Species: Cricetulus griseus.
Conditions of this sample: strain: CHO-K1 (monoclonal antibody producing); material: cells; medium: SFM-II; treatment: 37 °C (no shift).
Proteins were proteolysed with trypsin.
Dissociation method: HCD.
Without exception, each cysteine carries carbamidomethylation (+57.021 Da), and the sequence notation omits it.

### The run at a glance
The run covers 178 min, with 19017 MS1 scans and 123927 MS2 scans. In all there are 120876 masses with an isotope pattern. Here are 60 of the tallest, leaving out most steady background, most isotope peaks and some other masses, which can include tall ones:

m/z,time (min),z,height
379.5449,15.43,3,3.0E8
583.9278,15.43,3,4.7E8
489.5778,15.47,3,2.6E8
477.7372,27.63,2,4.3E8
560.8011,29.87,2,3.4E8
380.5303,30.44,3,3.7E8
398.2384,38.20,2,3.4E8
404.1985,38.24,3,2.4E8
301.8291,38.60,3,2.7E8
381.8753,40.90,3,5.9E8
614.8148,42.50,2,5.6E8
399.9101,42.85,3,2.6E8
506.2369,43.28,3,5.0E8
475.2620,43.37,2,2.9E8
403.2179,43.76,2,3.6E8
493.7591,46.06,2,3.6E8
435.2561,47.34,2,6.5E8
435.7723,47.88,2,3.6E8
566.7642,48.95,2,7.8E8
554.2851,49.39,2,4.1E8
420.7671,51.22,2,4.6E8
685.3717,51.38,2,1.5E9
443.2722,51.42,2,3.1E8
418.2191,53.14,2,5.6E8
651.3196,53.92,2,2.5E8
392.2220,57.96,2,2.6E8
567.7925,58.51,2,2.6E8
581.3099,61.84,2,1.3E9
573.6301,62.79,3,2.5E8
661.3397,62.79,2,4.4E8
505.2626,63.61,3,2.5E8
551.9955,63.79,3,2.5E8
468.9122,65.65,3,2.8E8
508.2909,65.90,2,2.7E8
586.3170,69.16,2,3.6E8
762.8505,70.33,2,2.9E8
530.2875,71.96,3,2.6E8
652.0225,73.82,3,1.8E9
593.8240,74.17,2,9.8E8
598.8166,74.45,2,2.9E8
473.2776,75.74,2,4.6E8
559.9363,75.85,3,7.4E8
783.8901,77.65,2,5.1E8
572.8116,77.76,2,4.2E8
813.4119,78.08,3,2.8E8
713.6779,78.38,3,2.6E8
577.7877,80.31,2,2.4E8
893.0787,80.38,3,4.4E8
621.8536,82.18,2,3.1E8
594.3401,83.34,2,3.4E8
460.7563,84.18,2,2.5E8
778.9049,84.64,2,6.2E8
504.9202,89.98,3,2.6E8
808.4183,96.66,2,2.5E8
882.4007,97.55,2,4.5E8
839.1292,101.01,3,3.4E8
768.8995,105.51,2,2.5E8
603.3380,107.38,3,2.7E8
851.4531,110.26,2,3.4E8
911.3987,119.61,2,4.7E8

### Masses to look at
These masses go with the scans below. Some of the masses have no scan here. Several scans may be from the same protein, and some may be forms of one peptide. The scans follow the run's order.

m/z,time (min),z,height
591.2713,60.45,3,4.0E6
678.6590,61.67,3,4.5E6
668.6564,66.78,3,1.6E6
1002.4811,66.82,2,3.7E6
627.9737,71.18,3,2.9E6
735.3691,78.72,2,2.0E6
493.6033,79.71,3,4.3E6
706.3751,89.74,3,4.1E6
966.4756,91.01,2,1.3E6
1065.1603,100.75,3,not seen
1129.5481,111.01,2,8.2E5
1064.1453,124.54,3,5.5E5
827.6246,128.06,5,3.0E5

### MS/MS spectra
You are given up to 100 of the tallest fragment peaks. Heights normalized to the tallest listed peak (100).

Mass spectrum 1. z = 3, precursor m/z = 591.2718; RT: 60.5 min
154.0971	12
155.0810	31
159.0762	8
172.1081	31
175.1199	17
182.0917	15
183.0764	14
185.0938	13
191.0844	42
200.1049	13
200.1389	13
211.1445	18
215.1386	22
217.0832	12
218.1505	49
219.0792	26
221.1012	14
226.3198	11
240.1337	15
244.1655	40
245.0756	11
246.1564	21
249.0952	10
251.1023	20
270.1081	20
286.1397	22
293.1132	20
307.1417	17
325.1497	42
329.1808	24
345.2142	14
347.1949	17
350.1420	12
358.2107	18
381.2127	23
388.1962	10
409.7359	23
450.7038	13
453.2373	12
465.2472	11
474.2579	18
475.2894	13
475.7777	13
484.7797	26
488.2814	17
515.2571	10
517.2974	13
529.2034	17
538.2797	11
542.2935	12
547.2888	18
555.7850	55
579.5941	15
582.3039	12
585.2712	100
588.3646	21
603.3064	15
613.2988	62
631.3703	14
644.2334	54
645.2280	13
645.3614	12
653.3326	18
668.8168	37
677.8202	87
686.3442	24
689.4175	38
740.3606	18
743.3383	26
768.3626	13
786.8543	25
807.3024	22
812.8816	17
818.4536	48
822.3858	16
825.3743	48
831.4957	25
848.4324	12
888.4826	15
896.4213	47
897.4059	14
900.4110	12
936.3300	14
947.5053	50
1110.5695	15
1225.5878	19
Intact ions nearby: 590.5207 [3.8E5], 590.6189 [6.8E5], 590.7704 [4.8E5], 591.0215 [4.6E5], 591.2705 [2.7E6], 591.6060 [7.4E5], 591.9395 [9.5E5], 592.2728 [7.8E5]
Candidates, best first:
#1 QASMEDYEETIKEAK (99%)
Interpreted peaks:
* 585.2712 = prec-H2O+++
* 677.8202 = y11++
* 613.2988 = y10++
* 555.7850 = y9++
* 644.2334 = b6-H2O
* 947.5053 = y8
* 218.1505 = y2
* 818.4536 = y7
* 191.0844 = int SM-CO
* 689.4175 = y6
* 668.8168 = y11-H2O++
* 172.1081 = a2
* 743.3383 = y12++
* 219.0792 = int SM
* 786.8543 = y13++
* 329.1808 = y3-H2O
* 409.7359 = y7++
* 807.3024 = b7-H2O
* 215.1386 = int TI
* 588.3646 = y5
* 270.1081 = b3-NH3
* 293.1132 = int YE
* 1225.5878 = y10
* 474.2579 = y8++
* 529.2034 = b5-H2O
* 347.1949 = y3
* 822.3858 = y14++
* 1110.5695 = y9
* 182.0917 = b2-H2O
* 183.0764 = b2-NH3
* 345.2142 = y6++
* 936.3300 = b8-H2O
* 200.1049 = b2
* 475.2894 = y4
* 200.1389 = y2-H2O
* 645.2280 = b6-NH3
* 217.0832 = int ED-CO
* 465.2472 = y8-H2O++
* 245.0756 = int ED
* 159.0762 = int AS

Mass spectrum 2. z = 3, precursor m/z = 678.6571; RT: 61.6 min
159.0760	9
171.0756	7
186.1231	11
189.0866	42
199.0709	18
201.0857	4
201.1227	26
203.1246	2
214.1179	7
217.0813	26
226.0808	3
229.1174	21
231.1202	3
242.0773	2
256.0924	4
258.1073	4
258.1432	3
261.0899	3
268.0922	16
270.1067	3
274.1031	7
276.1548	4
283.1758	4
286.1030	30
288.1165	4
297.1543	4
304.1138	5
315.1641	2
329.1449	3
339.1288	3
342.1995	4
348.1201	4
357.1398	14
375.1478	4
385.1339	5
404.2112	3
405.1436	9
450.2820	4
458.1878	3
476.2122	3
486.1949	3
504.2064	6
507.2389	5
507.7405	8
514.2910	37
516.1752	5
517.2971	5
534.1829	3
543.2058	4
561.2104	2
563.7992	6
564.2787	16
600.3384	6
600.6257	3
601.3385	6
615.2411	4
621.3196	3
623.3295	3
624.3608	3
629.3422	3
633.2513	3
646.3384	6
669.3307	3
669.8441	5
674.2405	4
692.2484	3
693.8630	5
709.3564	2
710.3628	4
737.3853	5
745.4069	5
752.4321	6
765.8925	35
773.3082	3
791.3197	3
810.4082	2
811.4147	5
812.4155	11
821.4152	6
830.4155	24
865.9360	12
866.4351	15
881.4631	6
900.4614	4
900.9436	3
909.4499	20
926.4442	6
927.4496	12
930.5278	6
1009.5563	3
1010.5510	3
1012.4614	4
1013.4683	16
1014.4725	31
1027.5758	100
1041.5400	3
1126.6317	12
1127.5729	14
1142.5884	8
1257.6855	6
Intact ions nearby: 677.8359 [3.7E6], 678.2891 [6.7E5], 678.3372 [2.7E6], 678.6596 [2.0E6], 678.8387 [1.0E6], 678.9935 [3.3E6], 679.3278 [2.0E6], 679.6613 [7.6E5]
Candidates, best first:
#1 DTSAEGSEMVPGKVELQEK (99%)
Interpreted peaks:
* 1027.5758 = y9
* 189.0866 = a2
* 514.2910 = y9++
* 765.8925 = y14++
* 286.1030 = b3-H2O
* 217.0813 = b2
* 830.4155 = y15++
* 909.4499 = y17++
* 199.0709 = b2-H2O
* 866.4351 = y16++ 13C
* 357.1398 = b4-H2O
* 865.9360 = y16++
* 186.1231 = int GK
* 159.0760 = int SA
* 405.1436 = int GSEM
* 274.1031 = int EGS
* 930.5278 = y8
* 1257.6855 = y11
* 646.3384 = y5
* 821.4152 = y15-H2O++
* 745.4069 = y6
* 737.3853 = y13++
* 693.8630 = y12++
* 517.2971 = y4
* 304.1138 = b3
* 283.1758 = int PGK
* 276.1548 = y2
* 543.2058 = b6-H2O
* 258.1073 = int QE
* 256.0924 = int EGS-H2O
* 201.0857 = int AE
* 375.1478 = b4
* 288.1165 = int SAE
* 348.1201 = int SEM
* 1010.5510 = y9-NH3
* 629.3422 = y11++
* 270.1067 = int SAE-H2O
* 1009.5563 = y9-H2O
* 404.2112 = y3
* 900.9436 = y17-NH3++
* 261.0899 = int EM
* 258.1432 = y2-H2O
* 561.2104 = b6
Apparently also in the isolation window: DIISDTSGDFRK (2+), giving b2 229.1174, b3 342.1995, y3 450.2820, y6 709.3564, y7 810.4082, y9 1012.4614

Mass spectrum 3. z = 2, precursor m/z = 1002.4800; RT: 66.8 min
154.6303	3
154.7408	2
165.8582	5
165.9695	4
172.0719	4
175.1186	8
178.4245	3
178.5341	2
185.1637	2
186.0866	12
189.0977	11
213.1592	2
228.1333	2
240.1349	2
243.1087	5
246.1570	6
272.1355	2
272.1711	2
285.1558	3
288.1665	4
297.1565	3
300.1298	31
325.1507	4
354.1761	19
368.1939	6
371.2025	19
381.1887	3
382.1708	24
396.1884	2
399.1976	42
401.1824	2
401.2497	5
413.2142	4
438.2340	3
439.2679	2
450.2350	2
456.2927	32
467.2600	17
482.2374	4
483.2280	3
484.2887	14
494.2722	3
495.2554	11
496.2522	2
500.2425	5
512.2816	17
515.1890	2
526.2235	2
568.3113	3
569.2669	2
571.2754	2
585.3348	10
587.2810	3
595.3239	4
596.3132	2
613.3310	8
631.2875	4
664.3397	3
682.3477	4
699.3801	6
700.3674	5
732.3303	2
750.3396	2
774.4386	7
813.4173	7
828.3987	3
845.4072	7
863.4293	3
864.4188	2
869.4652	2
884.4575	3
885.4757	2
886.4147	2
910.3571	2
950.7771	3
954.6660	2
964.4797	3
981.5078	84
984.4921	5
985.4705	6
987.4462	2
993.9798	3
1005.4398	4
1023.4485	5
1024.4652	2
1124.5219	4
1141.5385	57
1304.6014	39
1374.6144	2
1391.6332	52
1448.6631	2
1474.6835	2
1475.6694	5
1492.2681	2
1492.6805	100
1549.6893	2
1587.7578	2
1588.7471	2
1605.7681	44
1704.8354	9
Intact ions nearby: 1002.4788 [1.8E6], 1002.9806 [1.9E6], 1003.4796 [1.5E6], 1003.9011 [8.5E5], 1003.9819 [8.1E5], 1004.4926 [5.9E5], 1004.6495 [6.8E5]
Candidates, best first:
#1 GGGQVITSYCPANNEPIAR (99%)
Interpreted peaks:
* 1492.6805 = y13
* 981.5078 = y9
* 1141.5385 = y10
* 1391.6332 = y12
* 1605.7681 = y14
* 399.1976 = b5
* 1304.6014 = y11
* 456.2927 = y4
* 300.1298 = b4
* 382.1708 = b5-NH3
* 371.2025 = a5
* 512.2816 = b6
* 484.2887 = a6
* 186.0866 = int GQ
* 495.2554 = b6-NH3
* 585.3348 = y5
* 1704.8354 = y15
* 175.1186 = y1
* 613.3310 = b7
* 813.4173 = y7
* 845.4072 = b9-H2O
* 246.1570 = y2
* 699.3801 = y6
* 700.3674 = b8
* 1475.6694 = y13-NH3
* 243.1087 = int GGQ
* 1023.4485 = b10
* 682.3477 = b8-H2O
* 595.3239 = b7-H2O
* 172.0719 = b3
* 1005.4398 = b10-H2O
* 1124.5219 = y10-NH3
* 285.1558 = int GQV
* 863.4293 = b9
* 964.4797 = y9-NH3
* 884.4575 = y8
* 993.9798 = prec-NH3++
* 568.3113 = y5-NH3
* 381.1887 = b5-H2O
* 494.2722 = b6-H2O
* 1588.7471 = y14-NH3
* 439.2679 = y4-NH3
* 185.1637 = int VI-CO
* 213.1592 = int VI
* 1374.6144 = y12-NH3
* 526.2235 = int PANNE
* 228.1333 = int QV
* 272.1355 = a4
* 571.2754 = y10++
* 1474.6835 = y13-H2O
* 1587.7578 = y14-H2O

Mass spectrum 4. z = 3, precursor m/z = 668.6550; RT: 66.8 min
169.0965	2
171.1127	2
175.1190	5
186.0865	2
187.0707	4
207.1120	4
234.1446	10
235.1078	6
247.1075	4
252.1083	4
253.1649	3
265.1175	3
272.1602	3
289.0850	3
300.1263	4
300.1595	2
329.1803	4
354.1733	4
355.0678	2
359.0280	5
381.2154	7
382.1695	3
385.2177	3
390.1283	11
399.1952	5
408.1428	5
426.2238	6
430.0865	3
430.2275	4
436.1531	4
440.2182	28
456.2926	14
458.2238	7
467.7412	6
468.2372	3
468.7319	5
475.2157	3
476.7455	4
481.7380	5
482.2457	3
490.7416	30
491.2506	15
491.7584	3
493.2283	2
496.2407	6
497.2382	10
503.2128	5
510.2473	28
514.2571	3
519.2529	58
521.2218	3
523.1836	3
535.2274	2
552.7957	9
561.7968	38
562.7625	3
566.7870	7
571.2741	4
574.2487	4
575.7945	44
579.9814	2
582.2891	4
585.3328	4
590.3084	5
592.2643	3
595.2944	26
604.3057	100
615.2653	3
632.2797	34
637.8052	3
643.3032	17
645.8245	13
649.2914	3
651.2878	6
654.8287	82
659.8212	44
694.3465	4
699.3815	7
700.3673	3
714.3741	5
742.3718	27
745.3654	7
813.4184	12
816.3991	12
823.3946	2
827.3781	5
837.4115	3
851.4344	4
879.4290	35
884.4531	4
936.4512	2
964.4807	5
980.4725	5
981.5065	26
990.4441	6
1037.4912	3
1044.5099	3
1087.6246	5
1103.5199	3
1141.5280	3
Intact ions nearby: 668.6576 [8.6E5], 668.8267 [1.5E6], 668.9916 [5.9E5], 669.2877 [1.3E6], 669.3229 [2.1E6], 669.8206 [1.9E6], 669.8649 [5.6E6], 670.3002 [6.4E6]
The same neutral mass as scan 3, in a different charge state and at about the same time. The peaks in common include that scan's y4, y5, y6, y7, y8, y9, y10 and y10++.
Candidates, best first:
#1 GGGQVITSYCPANNEPIAR (90%)
Interpreted peaks:
* 981.5065 = y9
* 491.2506 = y9++
* 456.2926 = y4
* 813.4184 = y7
* 699.3815 = y6
* 399.1952 = b5
* 175.1190 = y1
* 964.4807 = y9-NH3
* 571.2741 = y10++
* 585.3328 = y5
* 884.4531 = y8
* 300.1263 = b4
* 382.1695 = b5-NH3
* 1141.5280 = y10
* 562.7625 = y10-NH3++
* 482.2457 = y9-H2O++
* 700.3673 = b8
* 936.4512 = y17-H2O++

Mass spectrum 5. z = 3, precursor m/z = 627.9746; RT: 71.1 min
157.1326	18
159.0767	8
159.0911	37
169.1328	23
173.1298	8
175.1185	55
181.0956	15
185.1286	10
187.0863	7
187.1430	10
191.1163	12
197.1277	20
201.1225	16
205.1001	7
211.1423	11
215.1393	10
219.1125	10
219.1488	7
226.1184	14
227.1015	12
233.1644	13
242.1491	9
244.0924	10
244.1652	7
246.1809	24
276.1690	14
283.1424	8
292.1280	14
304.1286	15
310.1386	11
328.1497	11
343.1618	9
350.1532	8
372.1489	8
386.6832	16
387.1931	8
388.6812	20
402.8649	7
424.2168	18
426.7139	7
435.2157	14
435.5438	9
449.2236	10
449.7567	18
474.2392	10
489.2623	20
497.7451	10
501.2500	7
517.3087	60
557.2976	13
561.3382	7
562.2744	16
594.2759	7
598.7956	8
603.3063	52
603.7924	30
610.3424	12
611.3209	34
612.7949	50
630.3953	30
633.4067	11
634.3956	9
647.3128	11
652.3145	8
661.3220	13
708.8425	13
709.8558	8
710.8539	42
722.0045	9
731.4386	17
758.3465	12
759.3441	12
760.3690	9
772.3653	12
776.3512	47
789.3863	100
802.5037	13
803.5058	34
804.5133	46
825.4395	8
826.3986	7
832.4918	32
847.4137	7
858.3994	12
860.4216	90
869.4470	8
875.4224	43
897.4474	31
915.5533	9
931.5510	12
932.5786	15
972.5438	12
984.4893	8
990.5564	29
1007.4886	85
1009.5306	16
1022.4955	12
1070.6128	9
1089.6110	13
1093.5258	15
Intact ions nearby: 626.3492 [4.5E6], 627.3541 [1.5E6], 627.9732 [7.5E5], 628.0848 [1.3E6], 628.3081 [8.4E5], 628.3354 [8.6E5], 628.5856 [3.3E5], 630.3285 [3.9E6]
Candidates, best first:
#1 FKNEQEVFAWNNEVK (99%)
Interpreted peaks:
* 789.3863 = y6
* 860.4216 = y7
* 1007.4886 = y8
* 603.3063 = y5
* 776.3512 = b6
* 875.4224 = b7
* 159.0911 = imm. W
* 246.1809 = y2
* 489.2623 = y4
* 388.6812 = b6++
* 386.6832 = y6-NH3++
* 1093.5258 = b9
* 276.1690 = b2
* 772.3653 = y6-NH3
* 758.3465 = b6-H2O
* 858.3994 = b7-NH3
* 1022.4955 = b8
* 647.3128 = b5
* 343.1618 = int NEV
* 372.1489 = int NEQ

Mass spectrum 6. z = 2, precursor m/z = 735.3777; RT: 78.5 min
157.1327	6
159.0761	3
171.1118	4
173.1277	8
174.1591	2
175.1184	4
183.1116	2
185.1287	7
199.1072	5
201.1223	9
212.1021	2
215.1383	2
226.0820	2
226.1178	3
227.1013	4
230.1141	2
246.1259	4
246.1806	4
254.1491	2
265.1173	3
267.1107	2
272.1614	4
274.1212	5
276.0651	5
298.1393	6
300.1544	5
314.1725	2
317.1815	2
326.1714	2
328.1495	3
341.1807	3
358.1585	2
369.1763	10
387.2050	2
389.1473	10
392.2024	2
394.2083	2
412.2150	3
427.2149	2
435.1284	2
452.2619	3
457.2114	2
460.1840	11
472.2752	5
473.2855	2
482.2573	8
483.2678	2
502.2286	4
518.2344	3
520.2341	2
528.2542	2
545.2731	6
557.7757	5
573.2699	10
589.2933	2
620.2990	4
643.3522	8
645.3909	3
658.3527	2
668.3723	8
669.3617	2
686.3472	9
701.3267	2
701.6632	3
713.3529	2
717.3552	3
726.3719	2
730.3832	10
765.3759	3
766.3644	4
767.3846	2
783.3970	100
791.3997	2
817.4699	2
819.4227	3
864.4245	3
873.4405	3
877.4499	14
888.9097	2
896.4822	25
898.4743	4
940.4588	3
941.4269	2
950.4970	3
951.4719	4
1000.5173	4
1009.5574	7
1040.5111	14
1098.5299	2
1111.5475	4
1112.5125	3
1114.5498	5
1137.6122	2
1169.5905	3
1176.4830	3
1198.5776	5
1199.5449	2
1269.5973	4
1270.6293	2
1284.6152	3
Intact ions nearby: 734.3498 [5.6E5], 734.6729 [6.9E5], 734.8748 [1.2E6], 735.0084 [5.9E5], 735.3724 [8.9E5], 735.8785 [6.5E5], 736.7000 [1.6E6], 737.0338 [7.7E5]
Candidates, best first:
#1 SIASAYFSPVTGNR (90%)
Interpreted peaks:
* 1040.5111 = y9
* 877.4499 = y8
* 730.3832 = y7
* 201.1223 = b2
* 643.3522 = y6
* 173.1277 = a2
* 1198.5776 = y11
* 272.1614 = b3
* 1111.5475 = y10
* 175.1184 = y1
* 341.1807 = b4-H2O
* 412.2150 = b5-H2O
* 254.1491 = b3-H2O
* 726.3719 = prec-H2O++
* 183.1116 = b2-H2O
* 713.3529 = y7-NH3

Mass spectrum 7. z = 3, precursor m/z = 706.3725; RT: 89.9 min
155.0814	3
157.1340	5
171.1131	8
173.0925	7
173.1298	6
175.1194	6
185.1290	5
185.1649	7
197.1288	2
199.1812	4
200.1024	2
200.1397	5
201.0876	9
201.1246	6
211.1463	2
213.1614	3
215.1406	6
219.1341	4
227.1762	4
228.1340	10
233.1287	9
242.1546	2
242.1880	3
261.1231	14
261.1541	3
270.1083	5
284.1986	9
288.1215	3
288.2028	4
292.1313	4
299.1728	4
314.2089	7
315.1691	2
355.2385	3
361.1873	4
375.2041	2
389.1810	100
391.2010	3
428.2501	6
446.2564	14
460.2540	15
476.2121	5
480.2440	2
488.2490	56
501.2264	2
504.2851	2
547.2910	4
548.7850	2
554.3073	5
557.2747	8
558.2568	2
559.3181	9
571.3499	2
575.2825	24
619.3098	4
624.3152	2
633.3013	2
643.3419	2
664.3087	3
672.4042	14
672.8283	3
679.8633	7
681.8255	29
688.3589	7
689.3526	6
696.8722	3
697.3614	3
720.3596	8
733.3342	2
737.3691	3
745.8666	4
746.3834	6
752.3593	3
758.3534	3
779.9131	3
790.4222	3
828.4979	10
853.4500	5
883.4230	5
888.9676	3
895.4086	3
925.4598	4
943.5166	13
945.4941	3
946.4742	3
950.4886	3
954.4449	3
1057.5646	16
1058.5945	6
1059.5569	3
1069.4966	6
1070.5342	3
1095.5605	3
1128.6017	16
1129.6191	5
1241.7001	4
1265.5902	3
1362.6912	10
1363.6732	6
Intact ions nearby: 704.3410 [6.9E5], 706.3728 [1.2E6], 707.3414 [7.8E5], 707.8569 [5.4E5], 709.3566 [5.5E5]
Candidates, best first:
#1 AESLLLKPPVDAYTDSELR (99%)
Interpreted peaks:
* 681.8255 = y12++
* 201.0876 = b2
* 720.3596 = y6
* 173.0925 = a2
* 175.1194 = y1
* 1069.4966 = y9
* 270.1083 = b3-H2O
* 883.4230 = y7
* 745.8666 = y13++
* 288.2028 = y2
* 619.3098 = y5
* 1265.5902 = y11
* 672.8283 = y12-H2O++
* 954.4449 = y8
* 288.1215 = b3
* 950.4886 = y17-NH3++
* 737.3691 = y13-NH3++
* 633.3013 = y11++
* 504.2851 = y4

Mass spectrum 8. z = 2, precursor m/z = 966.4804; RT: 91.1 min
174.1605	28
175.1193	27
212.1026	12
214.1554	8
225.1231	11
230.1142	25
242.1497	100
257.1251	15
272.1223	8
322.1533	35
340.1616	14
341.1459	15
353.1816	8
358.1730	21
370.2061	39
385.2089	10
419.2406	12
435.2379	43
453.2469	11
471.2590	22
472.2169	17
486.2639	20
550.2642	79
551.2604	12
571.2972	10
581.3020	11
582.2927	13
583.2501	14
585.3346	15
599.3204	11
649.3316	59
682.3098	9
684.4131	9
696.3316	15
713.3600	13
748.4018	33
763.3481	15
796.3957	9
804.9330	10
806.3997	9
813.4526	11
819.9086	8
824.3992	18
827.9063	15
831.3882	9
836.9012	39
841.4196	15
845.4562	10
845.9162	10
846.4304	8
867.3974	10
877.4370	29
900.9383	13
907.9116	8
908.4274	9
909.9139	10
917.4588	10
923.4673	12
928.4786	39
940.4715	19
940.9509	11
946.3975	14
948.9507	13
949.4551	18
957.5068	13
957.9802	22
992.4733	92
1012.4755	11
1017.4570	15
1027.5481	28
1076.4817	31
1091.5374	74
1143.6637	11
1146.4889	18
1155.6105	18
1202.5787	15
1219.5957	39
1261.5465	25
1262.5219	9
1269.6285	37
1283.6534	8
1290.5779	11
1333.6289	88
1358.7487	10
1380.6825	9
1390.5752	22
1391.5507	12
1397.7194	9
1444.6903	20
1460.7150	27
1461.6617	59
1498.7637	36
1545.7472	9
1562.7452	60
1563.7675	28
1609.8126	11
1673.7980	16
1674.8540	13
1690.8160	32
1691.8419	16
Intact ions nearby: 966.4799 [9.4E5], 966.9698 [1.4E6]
Candidates, best first:
#1 LQQTQNQVDEVVDIM[Oxidation]R (99%)
Interpreted peaks:
* 242.1497 = b2
* 992.4733 = y8
* 1333.6289 = y11
* 550.2642 = y4
* 1091.5374 = y9
* 1562.7452 = y13
* 649.3316 = y5
* 435.2379 = y3
* 928.4786 = y8-CH4SO
* 1219.5957 = y10
* 370.2061 = b3
* 836.9012 = y14-H2O++
* 322.1533 = y2
* 748.4018 = y6
* 1690.8160 = y14
* 877.4370 = y7
* 175.1193 = y1
* 230.1142 = int QT
* 957.9802 = prec-NH3++
* 471.2590 = b4
* 358.1730 = int QQT
* 1444.6903 = y12-NH3
* 486.2639 = y4-CH4SO
* 940.4715 = b8
* 824.3992 = b7-NH3
* 472.2169 = int QTQN
* 1673.7980 = y14-NH3
* 257.1251 = int QQ
* 1202.5787 = y10-NH3
* 841.4196 = b7
* 696.3316 = b6-NH3
* 585.3346 = y5-CH4SO
* 340.1616 = int QQT-H2O
* 713.3600 = b6
* 582.2927 = b5-NH3
* 900.9383 = y15-H2O++
* 212.1026 = int QT-H2O
* 923.4673 = b8-NH3
* 581.3020 = b5-H2O
* 599.3204 = b5
* 225.1231 = b2-NH3
* 453.2469 = b4-H2O
* 845.9162 = y14++
* 1545.7472 = y13-NH3
* 353.1816 = b3-NH3
* 214.1554 = a2

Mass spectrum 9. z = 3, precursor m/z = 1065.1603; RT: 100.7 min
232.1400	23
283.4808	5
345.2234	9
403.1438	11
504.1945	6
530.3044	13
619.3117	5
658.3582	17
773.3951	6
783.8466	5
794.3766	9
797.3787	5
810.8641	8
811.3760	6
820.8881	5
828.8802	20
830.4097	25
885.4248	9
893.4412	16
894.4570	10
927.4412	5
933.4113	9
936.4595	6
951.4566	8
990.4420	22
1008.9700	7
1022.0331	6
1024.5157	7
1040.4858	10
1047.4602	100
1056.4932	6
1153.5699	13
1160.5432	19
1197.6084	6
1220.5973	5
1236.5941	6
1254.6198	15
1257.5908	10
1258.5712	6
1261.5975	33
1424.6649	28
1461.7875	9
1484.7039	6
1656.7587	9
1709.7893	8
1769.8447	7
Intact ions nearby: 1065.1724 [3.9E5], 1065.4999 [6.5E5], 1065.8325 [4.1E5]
Candidates, best first:
#1 VASGNDHLVM[Oxidation]LTTEGDLYTLGCGDQGQLGR (99%)
Interpreted peaks:
* 1047.4602 = y10
* 1261.5975 = y12
* 1424.6649 = y13
* 830.4097 = y8
* 232.1400 = y2
* 990.4420 = y9
* 828.8802 = b16++
* 1160.5432 = y11
* 658.3582 = y6
* 893.4412 = b9
* 1254.6198 = b12
* 1153.5699 = b11
* 530.3044 = y5
* 403.1438 = int TEGD
* 1040.4858 = b10
* 794.3766 = b8
* 885.4248 = b17++
* 345.2234 = y3
* 1656.7587 = b16
* 1709.7893 = y16
* 1008.9700 = b19-NH3++
* 1769.8447 = b17
* 1236.5941 = b12-H2O
* 1484.7039 = b14
* 773.3951 = y7

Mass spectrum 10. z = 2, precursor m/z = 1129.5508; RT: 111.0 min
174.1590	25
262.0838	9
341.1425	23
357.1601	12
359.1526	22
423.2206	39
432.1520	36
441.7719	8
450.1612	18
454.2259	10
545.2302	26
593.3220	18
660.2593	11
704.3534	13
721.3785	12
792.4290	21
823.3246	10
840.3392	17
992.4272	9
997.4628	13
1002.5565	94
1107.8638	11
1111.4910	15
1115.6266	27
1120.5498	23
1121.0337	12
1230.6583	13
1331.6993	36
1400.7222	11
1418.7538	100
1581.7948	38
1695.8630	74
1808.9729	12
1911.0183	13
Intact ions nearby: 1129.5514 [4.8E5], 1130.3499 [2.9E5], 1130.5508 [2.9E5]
Candidates, best first:
#1 STCTINYSTDLPLAQGIKFE (99%)
Interpreted peaks:
* 1418.7538 = y13
* 1002.5565 = y9
* 1695.8630 = y15
* 423.2206 = y3
* 1581.7948 = y14
* 1331.6993 = y12
* 432.1520 = b4-H2O
* 1115.6266 = y10
* 545.2302 = b5-H2O
* 1120.5498 = prec-H2O++
* 792.4290 = y7
* 593.3220 = y5
* 450.1612 = b4
* 840.3392 = b7
* 1230.6583 = y11
* 704.3534 = y6-NH3
* 721.3785 = y6
* 1808.9729 = y16
* 1121.0337 = prec-NH3++
* 660.2593 = b6-NH3
* 1400.7222 = y13-H2O
* 823.3246 = b7-NH3
* 262.0838 = int TC

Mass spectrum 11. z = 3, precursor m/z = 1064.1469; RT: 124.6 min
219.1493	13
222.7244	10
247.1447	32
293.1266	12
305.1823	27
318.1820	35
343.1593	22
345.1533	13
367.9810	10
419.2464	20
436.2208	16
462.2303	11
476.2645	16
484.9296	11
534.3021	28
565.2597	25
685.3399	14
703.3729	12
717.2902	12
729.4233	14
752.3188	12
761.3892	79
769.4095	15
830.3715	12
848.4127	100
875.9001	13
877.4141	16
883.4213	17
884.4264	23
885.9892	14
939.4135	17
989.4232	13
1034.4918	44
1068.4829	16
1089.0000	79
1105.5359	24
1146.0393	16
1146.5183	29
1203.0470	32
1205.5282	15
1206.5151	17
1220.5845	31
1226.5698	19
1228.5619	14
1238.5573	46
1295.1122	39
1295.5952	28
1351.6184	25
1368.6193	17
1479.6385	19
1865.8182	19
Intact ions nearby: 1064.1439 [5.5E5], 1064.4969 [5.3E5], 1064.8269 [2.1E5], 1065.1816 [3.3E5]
Candidates, best first:
#1 VFAWGMGTNYQLGTGQEEDAWSPVEMTGK as its M+1 isotope (85%)
Interpreted peaks:
* 848.4127 = y8
* 761.3892 = y7
* 1034.4918 = y9
* 318.1820 = b3
* 247.1447 = b2
* 1220.5845 = y11
* 305.1823 = y3
* 565.2597 = y5
* 1351.6184 = b12-NH3
* 1105.5359 = y10
* 1368.6193 = b12
* 436.2208 = y4
* 345.1533 = int AWS
* 219.1493 = a2

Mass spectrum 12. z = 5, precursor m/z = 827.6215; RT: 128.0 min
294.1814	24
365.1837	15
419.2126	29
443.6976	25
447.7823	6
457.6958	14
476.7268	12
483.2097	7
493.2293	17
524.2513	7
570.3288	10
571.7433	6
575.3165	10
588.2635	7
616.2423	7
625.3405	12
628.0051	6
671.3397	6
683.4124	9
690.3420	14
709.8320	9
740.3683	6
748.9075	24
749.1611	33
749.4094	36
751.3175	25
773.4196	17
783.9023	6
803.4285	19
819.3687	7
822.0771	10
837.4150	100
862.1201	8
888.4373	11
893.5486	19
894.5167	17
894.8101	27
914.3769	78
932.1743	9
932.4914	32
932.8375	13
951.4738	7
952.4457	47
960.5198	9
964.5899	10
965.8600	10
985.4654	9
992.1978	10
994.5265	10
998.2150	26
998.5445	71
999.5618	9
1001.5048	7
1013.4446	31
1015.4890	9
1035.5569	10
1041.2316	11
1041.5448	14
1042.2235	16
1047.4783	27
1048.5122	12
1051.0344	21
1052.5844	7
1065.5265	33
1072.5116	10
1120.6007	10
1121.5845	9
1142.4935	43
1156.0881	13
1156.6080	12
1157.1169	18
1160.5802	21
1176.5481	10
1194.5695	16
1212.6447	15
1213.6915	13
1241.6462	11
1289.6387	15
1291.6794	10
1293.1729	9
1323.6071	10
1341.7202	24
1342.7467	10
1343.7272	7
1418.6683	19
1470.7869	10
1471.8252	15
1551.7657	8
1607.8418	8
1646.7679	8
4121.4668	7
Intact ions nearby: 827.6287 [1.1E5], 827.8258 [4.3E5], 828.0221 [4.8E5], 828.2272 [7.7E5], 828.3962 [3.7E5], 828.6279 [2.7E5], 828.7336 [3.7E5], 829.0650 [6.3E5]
Candidates, best first:
#1 VMDHPGNYVEPTIVTGLAHDAPIVHEETFAPILYIFK (99%)
Interpreted peaks:
* 914.3769 = b8
* 998.5445 = y27+++ 13C
* 1142.4935 = b10
* 1013.4446 = b9
* 998.2150 = y27+++
* 751.3175 = b7
* 294.1814 = y2
* 1341.7202 = y11
* 893.5486 = y7
* 1212.6447 = y21++
* 457.6958 = b8++
* 1156.0881 = y20++
* 1041.2316 = y28+++
* 964.5899 = y8
* 1120.6007 = y19++
* 570.3288 = y4
* 965.8600 = y26+++
* 1470.7869 = y12
* 1291.6794 = y23++
* 932.1743 = y25+++
* 683.4124 = y5
* 1607.8418 = y13
* 483.2097 = b4
* 571.7433 = b10++
Apparently also in the isolation window: AFKDIDIEDLEELDPDFIM[Oxidation]AK (3+), giving y3 365.1837, b5 575.3165, y5 625.3405, b6 690.3420, y6 740.3683, b7 803.4285, y7 837.4150, y8 952.4457, y9 1065.5265, b10 1160.5802, y10 1194.5695, y11 1323.6071, b12 1418.6683, b14 1646.7679

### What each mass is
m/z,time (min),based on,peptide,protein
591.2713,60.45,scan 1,QASMEDYEETIKEAK,Aldh7a1
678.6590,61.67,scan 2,DTSAEGSEMVPGKVELQEK,Rcc1
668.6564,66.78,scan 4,GGGQVITSYCPANNEPIAR,Aldh7a1
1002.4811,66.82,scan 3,GGGQVITSYCPANNEPIAR,Aldh7a1
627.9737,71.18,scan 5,FKNEQEVFAWNNEVK,Aldh7a1
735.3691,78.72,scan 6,SIASAYFSPVTGNR,Wdr76
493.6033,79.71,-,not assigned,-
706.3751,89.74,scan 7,AESLLLKPPVDAYTDSELR,Wdr76
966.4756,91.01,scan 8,LQQTQNQVDEVVDIM[Oxidation]R,Vamp3
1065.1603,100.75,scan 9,VASGNDHLVM[Oxidation]LTTEGDLYTLGCGDQGQLGR,Rcc1
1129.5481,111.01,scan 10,STCTINYSTDLPLAQGIKFE,Aldh7a1
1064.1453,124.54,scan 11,VFAWGMGTNYQLGTGQEEDAWSPVEMTGK as its M+1 isotope,Rcc1
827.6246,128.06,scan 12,VMDHPGNYVEPTIVTGLAHDAPIVHEETFAPILYIFK,Aldh7a1

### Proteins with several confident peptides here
- Scans 1, 3, 4, 5, 10 and 12: 5 peptides of Alpha-aminoadipic semialdehyde dehydrogenase (Aldh7a1, A0A8C2QGC7). These scans cover residues 61-79, 82-96, 401-452 and 520-539 of its 539 residues.
- Scans 2, 9 and 11: 3 peptides of Regulator of chromosome condensation (Rcc1, A0A9J7JUE9). These scans cover residues 148-166, 223-252 and 412-440 of its 467 residues.
- Scans 6 and 7: 2 peptides of WD repeat-containing protein 76 (Wdr76, A0A9J7G8W8). These scans cover residues 107-125 and 495-508 of its 624 residues.